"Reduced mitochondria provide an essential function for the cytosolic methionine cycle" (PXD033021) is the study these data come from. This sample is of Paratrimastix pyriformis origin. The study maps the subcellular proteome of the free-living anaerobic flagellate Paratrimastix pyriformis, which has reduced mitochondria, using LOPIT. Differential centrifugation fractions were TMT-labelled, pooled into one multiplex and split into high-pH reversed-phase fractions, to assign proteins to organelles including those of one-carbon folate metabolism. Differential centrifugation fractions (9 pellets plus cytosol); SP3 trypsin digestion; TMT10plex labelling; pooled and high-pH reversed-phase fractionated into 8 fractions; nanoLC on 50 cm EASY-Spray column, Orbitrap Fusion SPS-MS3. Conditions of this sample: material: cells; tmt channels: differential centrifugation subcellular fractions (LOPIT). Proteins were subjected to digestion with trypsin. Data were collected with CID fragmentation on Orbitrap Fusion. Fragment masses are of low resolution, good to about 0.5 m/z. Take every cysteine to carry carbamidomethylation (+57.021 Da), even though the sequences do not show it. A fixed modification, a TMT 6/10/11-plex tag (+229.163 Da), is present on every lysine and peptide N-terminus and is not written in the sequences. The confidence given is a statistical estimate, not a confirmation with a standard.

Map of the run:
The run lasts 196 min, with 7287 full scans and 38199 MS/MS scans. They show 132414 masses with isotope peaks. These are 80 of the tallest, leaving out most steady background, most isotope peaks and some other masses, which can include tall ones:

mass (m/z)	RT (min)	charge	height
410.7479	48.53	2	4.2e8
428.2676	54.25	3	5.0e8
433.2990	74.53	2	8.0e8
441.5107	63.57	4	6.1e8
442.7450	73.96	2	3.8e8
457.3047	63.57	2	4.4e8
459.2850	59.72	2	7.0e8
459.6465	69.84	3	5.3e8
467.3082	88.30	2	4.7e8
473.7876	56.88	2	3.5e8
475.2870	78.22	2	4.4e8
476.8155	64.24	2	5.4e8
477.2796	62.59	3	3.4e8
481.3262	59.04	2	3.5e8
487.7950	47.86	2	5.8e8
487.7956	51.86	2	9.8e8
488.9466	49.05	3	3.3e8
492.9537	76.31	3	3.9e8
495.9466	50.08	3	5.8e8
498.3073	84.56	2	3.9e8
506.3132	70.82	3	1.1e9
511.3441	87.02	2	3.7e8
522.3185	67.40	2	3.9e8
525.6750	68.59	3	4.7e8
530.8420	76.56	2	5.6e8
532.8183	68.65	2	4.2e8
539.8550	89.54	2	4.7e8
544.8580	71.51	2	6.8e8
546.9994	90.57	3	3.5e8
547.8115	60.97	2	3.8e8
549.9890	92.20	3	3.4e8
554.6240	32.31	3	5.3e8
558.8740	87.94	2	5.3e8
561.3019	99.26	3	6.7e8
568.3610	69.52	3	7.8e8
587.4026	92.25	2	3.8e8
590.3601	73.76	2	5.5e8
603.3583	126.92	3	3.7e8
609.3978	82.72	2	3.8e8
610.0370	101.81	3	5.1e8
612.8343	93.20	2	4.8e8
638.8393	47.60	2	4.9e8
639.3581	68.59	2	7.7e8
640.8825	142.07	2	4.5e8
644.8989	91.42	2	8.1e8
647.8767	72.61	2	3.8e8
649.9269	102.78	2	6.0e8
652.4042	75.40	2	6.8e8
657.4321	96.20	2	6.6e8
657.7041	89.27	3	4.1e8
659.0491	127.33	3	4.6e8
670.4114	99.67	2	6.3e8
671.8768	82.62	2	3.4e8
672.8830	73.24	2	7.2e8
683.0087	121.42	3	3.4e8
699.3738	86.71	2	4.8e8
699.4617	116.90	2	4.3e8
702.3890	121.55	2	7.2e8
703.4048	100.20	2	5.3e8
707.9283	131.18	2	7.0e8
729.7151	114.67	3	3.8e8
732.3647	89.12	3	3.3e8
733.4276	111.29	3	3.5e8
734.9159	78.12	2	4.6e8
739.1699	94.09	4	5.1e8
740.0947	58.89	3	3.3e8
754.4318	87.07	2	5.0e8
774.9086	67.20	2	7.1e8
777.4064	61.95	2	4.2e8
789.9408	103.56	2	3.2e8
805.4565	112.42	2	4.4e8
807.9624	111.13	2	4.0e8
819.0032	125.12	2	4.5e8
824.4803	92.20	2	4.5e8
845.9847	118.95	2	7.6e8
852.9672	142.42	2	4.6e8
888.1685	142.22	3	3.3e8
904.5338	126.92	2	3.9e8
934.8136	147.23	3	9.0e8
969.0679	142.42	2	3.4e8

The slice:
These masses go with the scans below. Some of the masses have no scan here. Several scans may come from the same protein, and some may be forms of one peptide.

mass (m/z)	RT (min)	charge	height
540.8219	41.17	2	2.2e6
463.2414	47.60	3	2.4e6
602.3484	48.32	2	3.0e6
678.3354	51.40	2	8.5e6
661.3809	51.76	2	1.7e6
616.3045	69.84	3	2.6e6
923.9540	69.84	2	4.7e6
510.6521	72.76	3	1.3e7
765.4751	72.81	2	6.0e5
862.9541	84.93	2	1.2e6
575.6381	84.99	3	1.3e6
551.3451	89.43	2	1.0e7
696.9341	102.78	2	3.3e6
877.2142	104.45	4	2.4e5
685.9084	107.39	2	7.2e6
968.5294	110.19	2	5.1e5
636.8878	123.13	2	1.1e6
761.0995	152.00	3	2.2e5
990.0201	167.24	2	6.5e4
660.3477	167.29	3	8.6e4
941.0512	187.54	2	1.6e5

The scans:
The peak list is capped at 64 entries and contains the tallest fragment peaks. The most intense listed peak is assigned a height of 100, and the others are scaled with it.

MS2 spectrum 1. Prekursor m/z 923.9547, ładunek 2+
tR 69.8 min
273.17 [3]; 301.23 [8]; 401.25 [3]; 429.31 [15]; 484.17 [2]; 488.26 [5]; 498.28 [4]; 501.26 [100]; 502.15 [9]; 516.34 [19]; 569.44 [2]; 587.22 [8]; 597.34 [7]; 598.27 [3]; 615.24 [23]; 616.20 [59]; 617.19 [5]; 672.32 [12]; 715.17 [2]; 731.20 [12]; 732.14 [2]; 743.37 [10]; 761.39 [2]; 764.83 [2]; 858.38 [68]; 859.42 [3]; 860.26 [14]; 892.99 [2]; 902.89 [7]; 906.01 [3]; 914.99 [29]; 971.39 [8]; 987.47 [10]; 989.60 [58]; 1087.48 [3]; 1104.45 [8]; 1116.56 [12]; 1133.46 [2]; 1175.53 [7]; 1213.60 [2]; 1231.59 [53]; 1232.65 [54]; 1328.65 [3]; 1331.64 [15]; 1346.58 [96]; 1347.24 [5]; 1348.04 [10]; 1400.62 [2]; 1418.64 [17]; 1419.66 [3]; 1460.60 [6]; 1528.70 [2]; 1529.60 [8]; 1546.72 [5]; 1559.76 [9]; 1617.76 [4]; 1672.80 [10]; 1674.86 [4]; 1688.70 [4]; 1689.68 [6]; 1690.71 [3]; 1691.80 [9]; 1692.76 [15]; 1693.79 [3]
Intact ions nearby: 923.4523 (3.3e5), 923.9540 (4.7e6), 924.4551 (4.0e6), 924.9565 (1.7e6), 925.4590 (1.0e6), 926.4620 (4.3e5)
Candidates:
* AQSVGADEEDDGGVLR 99%
Source protein: UPF0769 protein C21orf59 (PAPYR_7799, A0ABQ8UFH2)
Fragment annotation:
273.17: a1
301.23: b1
401.25: a2
429.31: b2
484.17: y5-NH3
488.26: a3
498.28: b3-H2O
501.26: y5
502.15: y5 M+1
516.34: b3
587.22: a4
597.34: b4-H2O
615.24: b4
616.20: y6
617.19: y6 M+1
672.32: b5
731.20: y7
732.14: y7 M+1
743.37: b6
764.83: y15-H2O^2+
858.38: b7
859.42: b7 M+1
860.26: y8
914.99: parent-H2O^2+
971.39: y9-H2O
987.47: b8
989.60: y9
1087.48: y10-NH3
1104.45: y10
1116.56: b9
1175.53: y11
1213.60: b10-H2O
1231.59: b10
1232.65: y12
1328.65: b11-H2O
1331.64: y13
1346.58: b11
1400.62: y14-H2O
1418.64: y14
1419.66: y14 M+1
1460.60: b13
1528.70: y15-H2O
1529.60: y15-NH3
1546.72: y15
1559.76: b14
1672.80: b15

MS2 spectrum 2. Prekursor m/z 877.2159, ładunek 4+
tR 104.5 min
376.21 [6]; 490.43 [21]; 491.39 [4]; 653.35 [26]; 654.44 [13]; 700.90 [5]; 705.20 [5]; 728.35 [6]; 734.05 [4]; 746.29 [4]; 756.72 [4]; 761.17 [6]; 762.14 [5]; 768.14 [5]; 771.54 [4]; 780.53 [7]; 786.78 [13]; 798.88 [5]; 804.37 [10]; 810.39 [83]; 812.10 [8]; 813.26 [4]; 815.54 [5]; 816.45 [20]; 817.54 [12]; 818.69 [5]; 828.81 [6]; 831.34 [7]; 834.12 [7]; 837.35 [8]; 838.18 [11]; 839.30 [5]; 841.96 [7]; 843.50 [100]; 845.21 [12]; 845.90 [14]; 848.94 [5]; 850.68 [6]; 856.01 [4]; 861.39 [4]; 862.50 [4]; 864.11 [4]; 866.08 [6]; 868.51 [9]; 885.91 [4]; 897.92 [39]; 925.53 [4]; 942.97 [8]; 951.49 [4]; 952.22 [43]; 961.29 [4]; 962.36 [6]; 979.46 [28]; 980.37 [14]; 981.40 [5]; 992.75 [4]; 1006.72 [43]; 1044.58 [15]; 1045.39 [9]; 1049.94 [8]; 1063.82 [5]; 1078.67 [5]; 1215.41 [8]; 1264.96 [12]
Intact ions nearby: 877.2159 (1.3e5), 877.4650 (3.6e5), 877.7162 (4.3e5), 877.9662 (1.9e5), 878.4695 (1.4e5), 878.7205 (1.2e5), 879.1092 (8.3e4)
Candidates:
* KFQVHPDWVATTDNTTGAVYYYNK 99%
Source protein: WW domain-binding protein 4 (PAPYR_11147, A0ABQ8U4D9)
Fragment annotation:
376.21: y1
490.43: y2 or y5^2+
653.35: y3
654.44: y3 M+1
786.78: b17^3+
810.39: b18^3+ or y12-H2O^2+
816.45: y4
817.54: y4 M+1
843.50: b19^3+
897.92: b20^3+
952.22: b21^3+
979.46: y5
980.37: y5 M+1
992.75: b13^2+
1044.58: b23^3+
1078.67: y6

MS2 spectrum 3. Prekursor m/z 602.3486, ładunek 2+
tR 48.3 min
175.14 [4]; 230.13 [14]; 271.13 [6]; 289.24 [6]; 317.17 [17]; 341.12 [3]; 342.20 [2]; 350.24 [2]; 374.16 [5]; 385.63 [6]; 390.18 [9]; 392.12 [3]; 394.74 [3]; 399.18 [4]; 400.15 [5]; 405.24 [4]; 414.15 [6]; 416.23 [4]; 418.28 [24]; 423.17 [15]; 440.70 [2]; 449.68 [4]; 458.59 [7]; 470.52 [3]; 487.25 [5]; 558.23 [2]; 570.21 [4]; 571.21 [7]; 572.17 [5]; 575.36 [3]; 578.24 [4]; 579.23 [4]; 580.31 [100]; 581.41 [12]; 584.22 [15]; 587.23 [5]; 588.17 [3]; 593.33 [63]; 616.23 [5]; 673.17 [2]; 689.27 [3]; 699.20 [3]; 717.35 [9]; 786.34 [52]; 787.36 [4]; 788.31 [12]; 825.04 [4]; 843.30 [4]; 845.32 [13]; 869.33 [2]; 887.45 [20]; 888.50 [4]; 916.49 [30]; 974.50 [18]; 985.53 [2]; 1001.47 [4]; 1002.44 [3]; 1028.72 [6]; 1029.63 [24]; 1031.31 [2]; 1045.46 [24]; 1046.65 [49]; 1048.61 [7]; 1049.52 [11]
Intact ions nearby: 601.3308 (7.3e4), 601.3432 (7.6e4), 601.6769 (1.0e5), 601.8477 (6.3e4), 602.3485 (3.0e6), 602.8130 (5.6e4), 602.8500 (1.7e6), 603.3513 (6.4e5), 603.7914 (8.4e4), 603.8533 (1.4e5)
Candidates:
* STPTTAGALR 99%
Source protein: Uncharacterized protein (PAPYR_1508, A0ABQ8URS9)
Fragment annotation:
175.14: y1
271.13: y2-NH3
289.24: a1
317.17: b1
341.12: y3-H2O
390.18: a2
399.18: y4-NH3
400.15: b2-H2O
416.23: y4
418.28: b2
570.21: y6-H2O
571.21: y6-NH3
593.33: parent-H2O^2+
616.23: b4
699.20: b5-H2O
717.35: b5
786.34: y8
787.36: y8 M+1
788.31: b6
845.32: b7
887.45: y9
916.49: b8
1029.63: b9

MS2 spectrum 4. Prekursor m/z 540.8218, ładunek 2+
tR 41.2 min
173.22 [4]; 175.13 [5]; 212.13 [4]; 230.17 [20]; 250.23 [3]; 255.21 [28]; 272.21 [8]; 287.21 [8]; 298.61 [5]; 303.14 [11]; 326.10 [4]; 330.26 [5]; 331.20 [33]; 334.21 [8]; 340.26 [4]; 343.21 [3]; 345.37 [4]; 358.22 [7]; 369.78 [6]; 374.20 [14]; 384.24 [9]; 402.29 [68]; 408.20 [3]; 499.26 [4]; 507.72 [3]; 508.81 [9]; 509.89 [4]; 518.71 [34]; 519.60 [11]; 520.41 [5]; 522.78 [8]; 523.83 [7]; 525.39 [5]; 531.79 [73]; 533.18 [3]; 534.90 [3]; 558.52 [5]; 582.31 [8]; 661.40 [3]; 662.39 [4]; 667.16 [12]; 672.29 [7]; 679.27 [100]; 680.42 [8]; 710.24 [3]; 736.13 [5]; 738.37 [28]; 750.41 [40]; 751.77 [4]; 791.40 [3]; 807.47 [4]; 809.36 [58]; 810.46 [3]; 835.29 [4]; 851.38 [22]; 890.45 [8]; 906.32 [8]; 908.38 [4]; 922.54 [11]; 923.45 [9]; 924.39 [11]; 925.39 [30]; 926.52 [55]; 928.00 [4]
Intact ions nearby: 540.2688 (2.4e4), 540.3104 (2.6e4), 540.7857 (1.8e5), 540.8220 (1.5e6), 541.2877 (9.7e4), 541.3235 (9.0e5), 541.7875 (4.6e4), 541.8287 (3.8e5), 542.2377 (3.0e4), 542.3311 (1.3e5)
Candidates:
* TAPPAAAPR 99%
Source protein: UPF0769 protein C21orf59 (PAPYR_7799, A0ABQ8UFH2)
Fragment annotation:
175.13: y1
255.21: y2-NH3
272.21: y2
303.14: a1
326.10: y3-NH3
331.20: b1
343.21: y3
374.20: a2
384.24: b2-H2O
402.29: b2
499.26: b3
531.79: parent-H2O^2+
582.31: y6
662.39: y7-NH3
667.16: b5
679.27: y7
680.42: y7 M+1
738.37: b6
750.41: y8
791.40: b7-H2O
809.36: b7
810.46: b7 M+1
906.32: b8

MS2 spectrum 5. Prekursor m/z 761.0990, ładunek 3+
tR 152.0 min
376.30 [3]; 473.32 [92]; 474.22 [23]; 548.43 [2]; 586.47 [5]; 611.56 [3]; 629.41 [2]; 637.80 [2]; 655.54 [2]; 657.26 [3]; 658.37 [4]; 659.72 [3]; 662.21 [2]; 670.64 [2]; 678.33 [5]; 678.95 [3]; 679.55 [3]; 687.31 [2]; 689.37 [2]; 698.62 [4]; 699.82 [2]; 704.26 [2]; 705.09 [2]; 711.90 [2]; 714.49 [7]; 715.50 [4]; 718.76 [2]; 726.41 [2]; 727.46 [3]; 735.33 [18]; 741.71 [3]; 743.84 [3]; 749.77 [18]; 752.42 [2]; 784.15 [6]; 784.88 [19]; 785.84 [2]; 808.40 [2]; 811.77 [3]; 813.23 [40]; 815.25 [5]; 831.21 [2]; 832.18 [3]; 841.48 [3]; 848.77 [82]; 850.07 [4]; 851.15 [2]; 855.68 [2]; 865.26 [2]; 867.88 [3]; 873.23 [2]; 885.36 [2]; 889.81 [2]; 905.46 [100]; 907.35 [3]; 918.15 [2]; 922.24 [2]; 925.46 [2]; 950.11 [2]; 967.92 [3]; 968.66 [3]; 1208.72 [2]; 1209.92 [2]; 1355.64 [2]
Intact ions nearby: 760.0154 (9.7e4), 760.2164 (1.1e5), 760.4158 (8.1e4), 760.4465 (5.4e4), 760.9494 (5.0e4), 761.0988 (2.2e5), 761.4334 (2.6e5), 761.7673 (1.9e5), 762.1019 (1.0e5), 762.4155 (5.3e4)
Candidates: no peptide assigned

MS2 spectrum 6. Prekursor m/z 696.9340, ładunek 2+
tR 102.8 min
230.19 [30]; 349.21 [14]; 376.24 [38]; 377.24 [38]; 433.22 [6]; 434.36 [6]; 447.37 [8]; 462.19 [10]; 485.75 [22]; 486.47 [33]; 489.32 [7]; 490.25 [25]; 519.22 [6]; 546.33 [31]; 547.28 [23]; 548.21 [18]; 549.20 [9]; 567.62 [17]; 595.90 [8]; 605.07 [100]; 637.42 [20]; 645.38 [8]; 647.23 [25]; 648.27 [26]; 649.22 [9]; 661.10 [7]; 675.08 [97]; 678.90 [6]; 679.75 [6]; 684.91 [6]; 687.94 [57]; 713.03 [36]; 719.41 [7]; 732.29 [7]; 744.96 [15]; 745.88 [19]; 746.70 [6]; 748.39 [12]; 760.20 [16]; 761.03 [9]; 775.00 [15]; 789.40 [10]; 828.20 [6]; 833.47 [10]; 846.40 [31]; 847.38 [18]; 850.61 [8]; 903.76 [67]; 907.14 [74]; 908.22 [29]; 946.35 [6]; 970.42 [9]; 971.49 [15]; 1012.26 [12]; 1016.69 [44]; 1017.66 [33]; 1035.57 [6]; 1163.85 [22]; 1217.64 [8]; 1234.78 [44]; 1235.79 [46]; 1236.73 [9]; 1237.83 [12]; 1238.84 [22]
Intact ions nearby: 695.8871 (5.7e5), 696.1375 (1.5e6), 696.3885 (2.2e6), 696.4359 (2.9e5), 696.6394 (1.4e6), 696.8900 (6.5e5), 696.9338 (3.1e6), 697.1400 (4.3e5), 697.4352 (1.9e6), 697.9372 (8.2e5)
Candidates:
* FLGGGSVGLK 99%
Source protein: Adhesin domain-containing protein (PAPYR_3462, A0ABQ8USU1)
Fragment annotation:
349.21: a1
376.24: y1
377.24: b1
462.19: a2
489.32: y2
490.25: b2
519.22: a3
546.33: y3
547.28: b3
645.38: y4
687.94: parent-H2O^2+
748.39: b6
789.40: y6
846.40: y7
1016.69: y9
1017.66: y9 M+1

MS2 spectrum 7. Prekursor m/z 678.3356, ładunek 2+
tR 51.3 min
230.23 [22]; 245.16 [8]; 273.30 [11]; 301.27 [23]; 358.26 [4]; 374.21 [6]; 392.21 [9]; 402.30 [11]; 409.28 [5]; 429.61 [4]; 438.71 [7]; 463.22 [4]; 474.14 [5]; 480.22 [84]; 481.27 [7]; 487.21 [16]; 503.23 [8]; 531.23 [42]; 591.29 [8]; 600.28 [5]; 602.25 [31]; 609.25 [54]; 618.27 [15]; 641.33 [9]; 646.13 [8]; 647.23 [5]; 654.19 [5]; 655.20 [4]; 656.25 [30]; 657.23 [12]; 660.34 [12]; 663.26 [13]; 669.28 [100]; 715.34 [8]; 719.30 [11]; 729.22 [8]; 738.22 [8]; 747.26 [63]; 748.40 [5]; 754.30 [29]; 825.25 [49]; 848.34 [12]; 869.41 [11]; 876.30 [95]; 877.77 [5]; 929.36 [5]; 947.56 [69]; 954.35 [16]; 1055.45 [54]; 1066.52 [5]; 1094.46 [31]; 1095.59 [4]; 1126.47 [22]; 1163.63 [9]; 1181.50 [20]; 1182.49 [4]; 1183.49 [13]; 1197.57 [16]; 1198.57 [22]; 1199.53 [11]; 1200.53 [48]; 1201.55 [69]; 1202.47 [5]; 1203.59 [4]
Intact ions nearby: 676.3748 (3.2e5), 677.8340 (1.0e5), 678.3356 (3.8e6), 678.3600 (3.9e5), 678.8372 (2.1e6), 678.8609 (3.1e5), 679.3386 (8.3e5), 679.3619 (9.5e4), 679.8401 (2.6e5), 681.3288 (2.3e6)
Candidates:
* ATESEEAFSR 99%
Source protein: UPF0769 protein C21orf59 (PAPYR_7799, A0ABQ8UFH2)
Fragment annotation:
245.16: y2-NH3
273.30: a1
301.27: b1
374.21: a2
392.21: y3-NH3
402.30: b2
409.28: y3
463.22: y4-NH3
480.22: y4
481.27: y4 M+1
503.23: a3
531.23: b3
591.29: y5-H2O
600.28: b4-H2O
609.25: y5
618.27: b4
669.28: parent-H2O^2+
719.30: a5
729.22: b5-H2O
738.22: y6
747.26: b5
748.40: b5 M+1
825.25: y7
848.34: a6
876.30: b6
929.36: b7-H2O
954.35: y8
1055.45: y9
1066.52: a8
1094.46: b8
1095.59: b8 M+1
1181.50: b9
1182.49: b9 M+1

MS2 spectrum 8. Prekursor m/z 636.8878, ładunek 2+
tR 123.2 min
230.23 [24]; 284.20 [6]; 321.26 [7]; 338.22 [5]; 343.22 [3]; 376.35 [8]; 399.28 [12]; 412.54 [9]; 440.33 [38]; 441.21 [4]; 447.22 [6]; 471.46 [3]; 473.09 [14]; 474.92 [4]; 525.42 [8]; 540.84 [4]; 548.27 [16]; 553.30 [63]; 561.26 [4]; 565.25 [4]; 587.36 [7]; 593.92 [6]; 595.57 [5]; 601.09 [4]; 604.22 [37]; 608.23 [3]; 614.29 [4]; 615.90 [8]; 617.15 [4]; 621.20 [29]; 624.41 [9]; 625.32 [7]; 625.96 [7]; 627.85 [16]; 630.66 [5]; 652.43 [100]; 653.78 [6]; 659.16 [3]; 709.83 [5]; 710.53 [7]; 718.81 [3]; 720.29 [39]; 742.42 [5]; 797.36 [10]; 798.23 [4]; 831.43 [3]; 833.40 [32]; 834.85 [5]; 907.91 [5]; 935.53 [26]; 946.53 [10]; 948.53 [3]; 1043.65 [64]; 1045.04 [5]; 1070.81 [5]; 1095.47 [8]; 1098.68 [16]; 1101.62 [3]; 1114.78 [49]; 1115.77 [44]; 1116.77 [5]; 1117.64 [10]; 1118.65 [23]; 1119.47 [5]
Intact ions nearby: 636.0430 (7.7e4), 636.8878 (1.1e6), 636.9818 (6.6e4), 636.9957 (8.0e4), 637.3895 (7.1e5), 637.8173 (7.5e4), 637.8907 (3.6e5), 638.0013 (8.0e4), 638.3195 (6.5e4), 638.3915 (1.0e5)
Candidates:
* PLIVPWYR 99%
Source protein: Uncharacterized protein (PAPYR_10427, A0ABQ8U616)
Fragment annotation:
338.22: y2
440.33: b2
441.21: b2 M+1
525.42: a3
553.30: b3
604.22: y4-NH3
621.20: y4
624.41: a4
627.85: parent-H2O^2+
652.43: b4
720.29: y5
833.40: y6
935.53: b6
946.53: y7
1098.68: b7

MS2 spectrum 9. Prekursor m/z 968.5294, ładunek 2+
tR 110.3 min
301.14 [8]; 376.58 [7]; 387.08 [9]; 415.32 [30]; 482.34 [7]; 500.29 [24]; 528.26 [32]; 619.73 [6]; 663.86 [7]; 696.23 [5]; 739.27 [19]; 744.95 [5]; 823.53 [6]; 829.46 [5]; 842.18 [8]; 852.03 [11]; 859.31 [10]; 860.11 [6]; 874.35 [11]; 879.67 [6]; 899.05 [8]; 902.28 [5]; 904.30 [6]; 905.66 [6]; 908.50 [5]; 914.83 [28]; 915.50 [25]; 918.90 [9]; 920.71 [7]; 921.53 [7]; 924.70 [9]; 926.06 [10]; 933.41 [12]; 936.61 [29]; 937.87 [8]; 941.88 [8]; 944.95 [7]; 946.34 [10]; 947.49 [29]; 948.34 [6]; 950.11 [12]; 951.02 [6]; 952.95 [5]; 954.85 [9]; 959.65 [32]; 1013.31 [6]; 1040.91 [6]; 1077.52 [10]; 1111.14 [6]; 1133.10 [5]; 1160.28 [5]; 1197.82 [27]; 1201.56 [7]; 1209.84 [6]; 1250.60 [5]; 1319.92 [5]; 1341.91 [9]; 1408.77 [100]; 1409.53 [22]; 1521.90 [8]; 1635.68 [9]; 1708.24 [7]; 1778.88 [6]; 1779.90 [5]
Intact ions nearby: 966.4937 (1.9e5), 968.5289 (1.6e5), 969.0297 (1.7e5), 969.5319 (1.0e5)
Candidates:
* ANLPNPQIYTLYGSR 99%
Source protein: Tether containing UBX domain for GLUT4 (PAPYR_9606, A0ABQ8U7Z9)
Fragment annotation:
387.08: a2
415.32: b2
482.34: y4
500.29: a3
528.26: b3
696.23: y6
739.27: b5
859.31: y7
860.11: y7 M+1
946.34: b7-H2O
947.49: b7-NH3
948.34: b7-NH3 M+1
959.65: parent-H2O^2+
1077.52: b8
1197.82: y10
1341.91: b10
1408.77: y12
1521.90: y13
1635.68: y14

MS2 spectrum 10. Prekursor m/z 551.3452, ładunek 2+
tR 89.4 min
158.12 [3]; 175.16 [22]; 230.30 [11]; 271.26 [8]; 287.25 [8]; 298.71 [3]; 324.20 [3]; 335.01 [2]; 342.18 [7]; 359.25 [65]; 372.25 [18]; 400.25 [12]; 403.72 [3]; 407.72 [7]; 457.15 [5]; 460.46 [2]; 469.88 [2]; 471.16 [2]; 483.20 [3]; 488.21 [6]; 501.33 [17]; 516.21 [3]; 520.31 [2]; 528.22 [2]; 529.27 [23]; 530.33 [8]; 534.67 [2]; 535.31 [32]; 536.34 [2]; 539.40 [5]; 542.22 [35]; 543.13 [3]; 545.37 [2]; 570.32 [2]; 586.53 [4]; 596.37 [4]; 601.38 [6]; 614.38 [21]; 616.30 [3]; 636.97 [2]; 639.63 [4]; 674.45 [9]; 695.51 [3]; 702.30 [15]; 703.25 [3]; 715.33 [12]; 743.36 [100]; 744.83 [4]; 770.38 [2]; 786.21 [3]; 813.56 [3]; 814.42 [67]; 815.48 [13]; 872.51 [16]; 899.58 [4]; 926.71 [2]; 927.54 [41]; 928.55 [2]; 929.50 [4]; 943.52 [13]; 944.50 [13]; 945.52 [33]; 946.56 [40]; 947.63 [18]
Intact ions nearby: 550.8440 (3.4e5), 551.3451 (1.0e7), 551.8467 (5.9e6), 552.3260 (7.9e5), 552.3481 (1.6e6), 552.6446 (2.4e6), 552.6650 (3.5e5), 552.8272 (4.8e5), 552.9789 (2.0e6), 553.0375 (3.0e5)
Candidates:
* GLTIEALR 99%
Source protein: glutamate--tRNA ligase (PAPYR_6554, A0ABQ8UM84)
Fragment annotation:
158.12: y1-NH3
175.16: y1
287.25: b1
342.18: y3-NH3
359.25: y3
372.25: a2
400.25: b2
483.20: b3-H2O
488.21: y4
501.33: b3
542.22: parent-H2O^2+
596.37: b4-H2O
601.38: y5
614.38: b4
702.30: y6
703.25: y6 M+1
743.36: b5
814.42: b6
815.48: y7
899.58: a7
927.54: b7
928.55: b7 M+1

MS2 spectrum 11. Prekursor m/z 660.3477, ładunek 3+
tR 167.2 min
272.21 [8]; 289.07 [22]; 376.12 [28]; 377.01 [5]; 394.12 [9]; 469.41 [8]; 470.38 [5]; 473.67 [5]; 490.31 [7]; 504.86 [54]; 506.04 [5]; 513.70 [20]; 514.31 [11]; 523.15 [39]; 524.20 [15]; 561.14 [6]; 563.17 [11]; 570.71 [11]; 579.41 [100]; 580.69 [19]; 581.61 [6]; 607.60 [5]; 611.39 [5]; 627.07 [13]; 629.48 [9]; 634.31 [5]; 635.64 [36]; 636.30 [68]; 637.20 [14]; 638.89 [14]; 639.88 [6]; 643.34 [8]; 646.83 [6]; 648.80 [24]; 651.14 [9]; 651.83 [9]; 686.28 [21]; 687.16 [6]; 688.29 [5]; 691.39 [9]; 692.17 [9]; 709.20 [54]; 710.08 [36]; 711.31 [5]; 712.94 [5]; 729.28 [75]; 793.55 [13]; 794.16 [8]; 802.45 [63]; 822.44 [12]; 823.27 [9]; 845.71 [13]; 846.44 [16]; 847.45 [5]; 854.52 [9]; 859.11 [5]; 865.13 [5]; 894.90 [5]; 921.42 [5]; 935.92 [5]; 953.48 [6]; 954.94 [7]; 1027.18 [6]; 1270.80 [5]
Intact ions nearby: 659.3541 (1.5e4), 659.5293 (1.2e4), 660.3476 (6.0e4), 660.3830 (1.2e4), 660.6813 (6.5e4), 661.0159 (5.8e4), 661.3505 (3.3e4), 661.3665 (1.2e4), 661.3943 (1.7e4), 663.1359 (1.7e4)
Candidates:
* DILDPATAMLWFSNR 99%
Source protein: UPF0769 protein C21orf59 (PAPYR_7799, A0ABQ8UFH2)
Fragment annotation:
289.07: y2
376.12: y3
377.01: y3 M+1
504.86: b8-H2O^2+
513.70: b8^2+
523.15: y4
524.20: y4 M+1
563.17: y9^2+
570.71: b9-H2O^2+ or b9-NH3^2+
579.41: b9^2+
636.30: b10^2+
686.28: b4
687.16: b4 M+1
709.20: y5
729.28: b11^2+
793.55: b12-H2O^2+
802.45: b12^2+
822.44: y6
845.71: b13^2+
854.52: b6
953.48: y7

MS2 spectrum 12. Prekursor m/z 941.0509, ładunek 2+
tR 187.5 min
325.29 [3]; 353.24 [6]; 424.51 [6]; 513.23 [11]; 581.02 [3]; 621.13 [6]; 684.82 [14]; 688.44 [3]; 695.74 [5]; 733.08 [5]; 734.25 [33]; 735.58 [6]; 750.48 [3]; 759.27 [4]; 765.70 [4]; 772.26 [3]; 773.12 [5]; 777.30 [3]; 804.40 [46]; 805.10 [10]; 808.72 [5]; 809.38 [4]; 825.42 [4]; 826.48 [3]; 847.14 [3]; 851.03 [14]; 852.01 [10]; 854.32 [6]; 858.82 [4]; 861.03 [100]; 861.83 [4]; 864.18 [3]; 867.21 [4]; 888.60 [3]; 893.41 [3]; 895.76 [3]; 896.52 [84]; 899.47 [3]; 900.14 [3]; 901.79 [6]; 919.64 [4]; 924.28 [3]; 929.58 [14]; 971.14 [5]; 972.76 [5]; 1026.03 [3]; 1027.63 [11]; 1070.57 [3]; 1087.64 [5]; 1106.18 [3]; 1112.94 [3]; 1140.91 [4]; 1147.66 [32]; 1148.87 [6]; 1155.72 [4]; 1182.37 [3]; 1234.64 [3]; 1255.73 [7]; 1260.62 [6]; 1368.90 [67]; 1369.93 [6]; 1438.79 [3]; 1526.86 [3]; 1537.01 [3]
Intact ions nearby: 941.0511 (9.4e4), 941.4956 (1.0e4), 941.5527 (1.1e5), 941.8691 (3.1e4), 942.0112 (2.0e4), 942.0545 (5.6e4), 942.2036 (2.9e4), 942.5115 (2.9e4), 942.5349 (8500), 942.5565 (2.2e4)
Candidates:
* YEVLPPVLDIPAAIAA 90%
Source protein: Xanthine dehydrogenase (PAPYR_7482, A0ABQ8UD14)
Fragment annotation:
513.23: y6
621.13: b3
734.25: b4
854.32: y9
1027.63: b7
1147.66: y12
1255.73: b9
1260.62: y13
1368.90: b10
1369.93: b10 M+1
1537.01: b12

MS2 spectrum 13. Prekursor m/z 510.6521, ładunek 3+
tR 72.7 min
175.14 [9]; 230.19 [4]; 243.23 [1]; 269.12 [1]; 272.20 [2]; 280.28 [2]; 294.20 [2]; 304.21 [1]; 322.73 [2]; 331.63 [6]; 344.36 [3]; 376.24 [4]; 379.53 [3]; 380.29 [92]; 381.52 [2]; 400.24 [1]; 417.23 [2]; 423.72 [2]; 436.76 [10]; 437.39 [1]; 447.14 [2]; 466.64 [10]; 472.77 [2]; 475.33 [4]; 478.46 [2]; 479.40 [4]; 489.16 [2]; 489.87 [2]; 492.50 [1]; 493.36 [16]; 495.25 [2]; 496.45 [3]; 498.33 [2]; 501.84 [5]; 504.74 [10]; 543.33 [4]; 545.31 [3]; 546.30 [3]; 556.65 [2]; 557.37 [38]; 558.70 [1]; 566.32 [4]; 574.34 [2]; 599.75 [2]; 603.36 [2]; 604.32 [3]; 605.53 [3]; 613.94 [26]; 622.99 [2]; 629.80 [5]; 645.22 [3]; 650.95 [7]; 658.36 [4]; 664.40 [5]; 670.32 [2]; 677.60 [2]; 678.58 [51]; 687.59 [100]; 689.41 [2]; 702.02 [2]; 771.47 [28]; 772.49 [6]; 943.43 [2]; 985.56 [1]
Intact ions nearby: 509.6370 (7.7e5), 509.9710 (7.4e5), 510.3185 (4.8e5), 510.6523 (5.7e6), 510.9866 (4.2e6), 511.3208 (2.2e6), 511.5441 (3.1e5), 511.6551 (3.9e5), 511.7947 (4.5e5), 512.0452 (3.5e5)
Candidates:
* KGDIIQLER 99%
Source protein: glutamate--tRNA ligase (PAPYR_6554, A0ABQ8UM84)
Fragment annotation:
175.14: y1
380.29: b3^2+
436.76: b4^2+
493.36: b5^2+
504.74: parent-H2O^3+
545.31: y4
557.37: b6^2+
613.94: b7^2+
658.36: y5
678.58: b8^2+
771.47: y6
772.49: y6 M+1

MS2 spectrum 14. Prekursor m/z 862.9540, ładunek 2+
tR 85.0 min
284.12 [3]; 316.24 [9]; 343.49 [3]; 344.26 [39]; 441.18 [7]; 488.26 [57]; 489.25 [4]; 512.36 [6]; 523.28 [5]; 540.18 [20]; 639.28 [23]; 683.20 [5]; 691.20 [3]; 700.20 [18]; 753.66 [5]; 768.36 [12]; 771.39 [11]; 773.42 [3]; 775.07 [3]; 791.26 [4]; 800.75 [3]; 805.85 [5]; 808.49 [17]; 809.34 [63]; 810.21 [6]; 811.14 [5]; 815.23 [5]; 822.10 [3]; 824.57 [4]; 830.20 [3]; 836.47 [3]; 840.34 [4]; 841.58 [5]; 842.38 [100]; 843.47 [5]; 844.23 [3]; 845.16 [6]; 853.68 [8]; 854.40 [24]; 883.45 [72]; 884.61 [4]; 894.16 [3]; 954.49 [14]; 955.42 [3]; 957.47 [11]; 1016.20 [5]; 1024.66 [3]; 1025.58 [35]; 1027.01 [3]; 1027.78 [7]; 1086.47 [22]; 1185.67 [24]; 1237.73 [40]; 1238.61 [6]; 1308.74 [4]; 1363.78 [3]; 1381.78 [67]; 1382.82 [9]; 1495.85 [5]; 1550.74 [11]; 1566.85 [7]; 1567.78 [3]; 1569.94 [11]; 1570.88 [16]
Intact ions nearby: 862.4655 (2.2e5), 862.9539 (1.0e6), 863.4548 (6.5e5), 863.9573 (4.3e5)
Candidates:
* NPVVEDAAPDALER 99%
Source protein: UPF0769 protein C21orf59 (PAPYR_7799, A0ABQ8UFH2)
Fragment annotation:
316.24: a1
344.26: b1
441.18: b2
488.26: y4
489.25: y4 M+1
512.36: a3
523.28: b3-NH3
540.18: b3
639.28: b4
700.20: y6
768.36: b5
771.39: y7
842.38: y8
843.47: y8 M+1
853.68: parent-H2O^2+
883.45: b6
884.61: b6 M+1
954.49: b7
955.42: b7 M+1
957.47: y9
1025.58: b8
1086.47: y10
1185.67: y11
1237.73: b10
1238.61: b10 M+1
1308.74: b11
1363.78: y13-H2O
1381.78: y13
1382.82: y13 M+1
1550.74: b13

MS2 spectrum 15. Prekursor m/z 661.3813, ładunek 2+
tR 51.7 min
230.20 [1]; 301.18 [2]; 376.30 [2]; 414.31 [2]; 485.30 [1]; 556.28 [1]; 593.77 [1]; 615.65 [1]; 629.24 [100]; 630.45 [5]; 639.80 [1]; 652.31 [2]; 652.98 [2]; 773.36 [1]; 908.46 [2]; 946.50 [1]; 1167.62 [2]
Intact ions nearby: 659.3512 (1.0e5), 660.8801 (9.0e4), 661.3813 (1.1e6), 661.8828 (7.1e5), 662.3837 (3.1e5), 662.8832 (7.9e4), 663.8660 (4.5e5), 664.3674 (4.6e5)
Candidates:
* AIASYRQQR 70%
* anything else 30%
Source protein: UPF0769 protein C21orf59 (PAPYR_7799, A0ABQ8UFH2), if the peptide is right
Fragment annotation:
414.31: b2
652.31: parent-H2O^2+

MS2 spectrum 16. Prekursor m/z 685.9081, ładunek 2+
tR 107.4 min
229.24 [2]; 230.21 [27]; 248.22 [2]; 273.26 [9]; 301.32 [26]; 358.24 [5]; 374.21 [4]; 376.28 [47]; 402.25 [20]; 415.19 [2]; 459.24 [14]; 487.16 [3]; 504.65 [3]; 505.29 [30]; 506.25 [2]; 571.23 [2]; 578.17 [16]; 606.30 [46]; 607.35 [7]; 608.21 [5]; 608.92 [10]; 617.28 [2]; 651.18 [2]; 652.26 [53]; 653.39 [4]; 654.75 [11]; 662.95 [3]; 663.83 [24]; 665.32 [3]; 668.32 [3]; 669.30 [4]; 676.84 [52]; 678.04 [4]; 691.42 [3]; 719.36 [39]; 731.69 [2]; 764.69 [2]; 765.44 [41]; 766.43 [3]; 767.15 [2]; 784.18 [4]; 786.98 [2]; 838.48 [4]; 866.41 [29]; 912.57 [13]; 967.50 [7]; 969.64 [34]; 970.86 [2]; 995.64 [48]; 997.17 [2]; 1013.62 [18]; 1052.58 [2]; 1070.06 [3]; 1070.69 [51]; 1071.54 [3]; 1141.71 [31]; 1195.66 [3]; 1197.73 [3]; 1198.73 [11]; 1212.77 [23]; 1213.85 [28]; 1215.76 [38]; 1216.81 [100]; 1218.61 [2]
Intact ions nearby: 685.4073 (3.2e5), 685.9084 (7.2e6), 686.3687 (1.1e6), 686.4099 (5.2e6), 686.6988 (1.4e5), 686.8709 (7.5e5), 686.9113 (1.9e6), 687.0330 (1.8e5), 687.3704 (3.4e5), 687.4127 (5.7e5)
Candidates:
* ATGFLFEK 99%
Source protein: UPF0769 protein C21orf59 (PAPYR_7799, A0ABQ8UFH2)
Fragment annotation:
273.26: a1
301.32: b1
358.24: y1-H2O
374.21: a2
376.28: y1
402.25: b2
459.24: b3
505.29: y2
506.25: y2 M+1
606.30: b4
607.35: b4 M+1
652.26: y3
653.39: y3 M+1
676.84: parent-H2O^2+
691.42: a5
719.36: b5
765.44: y4
766.43: y4 M+1
838.48: a6
866.41: b6
912.57: y5
967.50: a7
969.64: y6
995.64: b7
1052.58: y7-H2O
1070.69: y7
1071.54: y7 M+1

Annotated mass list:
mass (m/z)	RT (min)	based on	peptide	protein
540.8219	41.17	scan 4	TAPPAAAPR	UPF0769 protein C21orf59 (A0ABQ8UFH2)
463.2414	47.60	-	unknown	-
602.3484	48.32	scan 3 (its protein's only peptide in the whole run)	STPTTAGALR	Uncharacterized protein (A0ABQ8URS9) (rests on one peptide)
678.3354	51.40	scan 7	ATESEEAFSR	UPF0769 protein C21orf59 (A0ABQ8UFH2)
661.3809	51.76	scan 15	AIASYRQQR (uncertain)	UPF0769 protein C21orf59 (A0ABQ8UFH2), if the peptide is right
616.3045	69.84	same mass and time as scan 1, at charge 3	AQSVGADEEDDGGVLR	UPF0769 protein C21orf59 (A0ABQ8UFH2)
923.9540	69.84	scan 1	AQSVGADEEDDGGVLR	UPF0769 protein C21orf59 (A0ABQ8UFH2)
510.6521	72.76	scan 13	KGDIIQLER	glutamate--tRNA ligase (A0ABQ8UM84)
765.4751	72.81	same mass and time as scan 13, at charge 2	KGDIIQLER	glutamate--tRNA ligase (A0ABQ8UM84)
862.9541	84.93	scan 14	NPVVEDAAPDALER	UPF0769 protein C21orf59 (A0ABQ8UFH2)
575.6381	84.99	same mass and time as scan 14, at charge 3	NPVVEDAAPDALER	UPF0769 protein C21orf59 (A0ABQ8UFH2)
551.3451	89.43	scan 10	GLTIEALR	glutamate--tRNA ligase (A0ABQ8UM84)
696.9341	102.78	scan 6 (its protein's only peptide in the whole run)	FLGGGSVGLK	Adhesin domain-containing protein (A0ABQ8USU1) (rests on one peptide)
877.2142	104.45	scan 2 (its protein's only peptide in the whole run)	KFQVHPDWVATTDNTTGAVYYYNK	WW domain-binding protein 4 (A0ABQ8U4D9) (rests on one peptide)
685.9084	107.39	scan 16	ATGFLFEK	UPF0769 protein C21orf59 (A0ABQ8UFH2)
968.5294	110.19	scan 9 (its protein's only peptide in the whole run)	ANLPNPQIYTLYGSR	Tether containing UBX domain for GLUT4 (A0ABQ8U7Z9) (rests on one peptide)
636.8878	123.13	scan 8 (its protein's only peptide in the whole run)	PLIVPWYR	Uncharacterized protein (A0ABQ8U616) (rests on one peptide)
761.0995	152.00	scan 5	unknown	-
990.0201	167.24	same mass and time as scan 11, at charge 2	DILDPATAMLWFSNR	UPF0769 protein C21orf59 (A0ABQ8UFH2)
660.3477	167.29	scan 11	DILDPATAMLWFSNR	UPF0769 protein C21orf59 (A0ABQ8UFH2)
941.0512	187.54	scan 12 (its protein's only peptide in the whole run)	YEVLPPVLDIPAAIAA	Xanthine dehydrogenase (A0ABQ8UD14) (rests on one peptide)

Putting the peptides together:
- Scans 1, 4, 7, 11, 14 and 16: 6 peptides of UPF0769 protein C21orf59 (PAPYR_7799, A0ABQ8UFH2). These scans cover residues 5-14, 105-118, 199-206, 223-238, 279-287 and 552-566 of its 657 residues. Scan 15 may belong here too.
- Scans 10 and 13: 2 peptides of glutamate--tRNA ligase (PAPYR_6554, A0ABQ8UM84). These scans cover residues 510-517 and 710-718 of its 756 residues.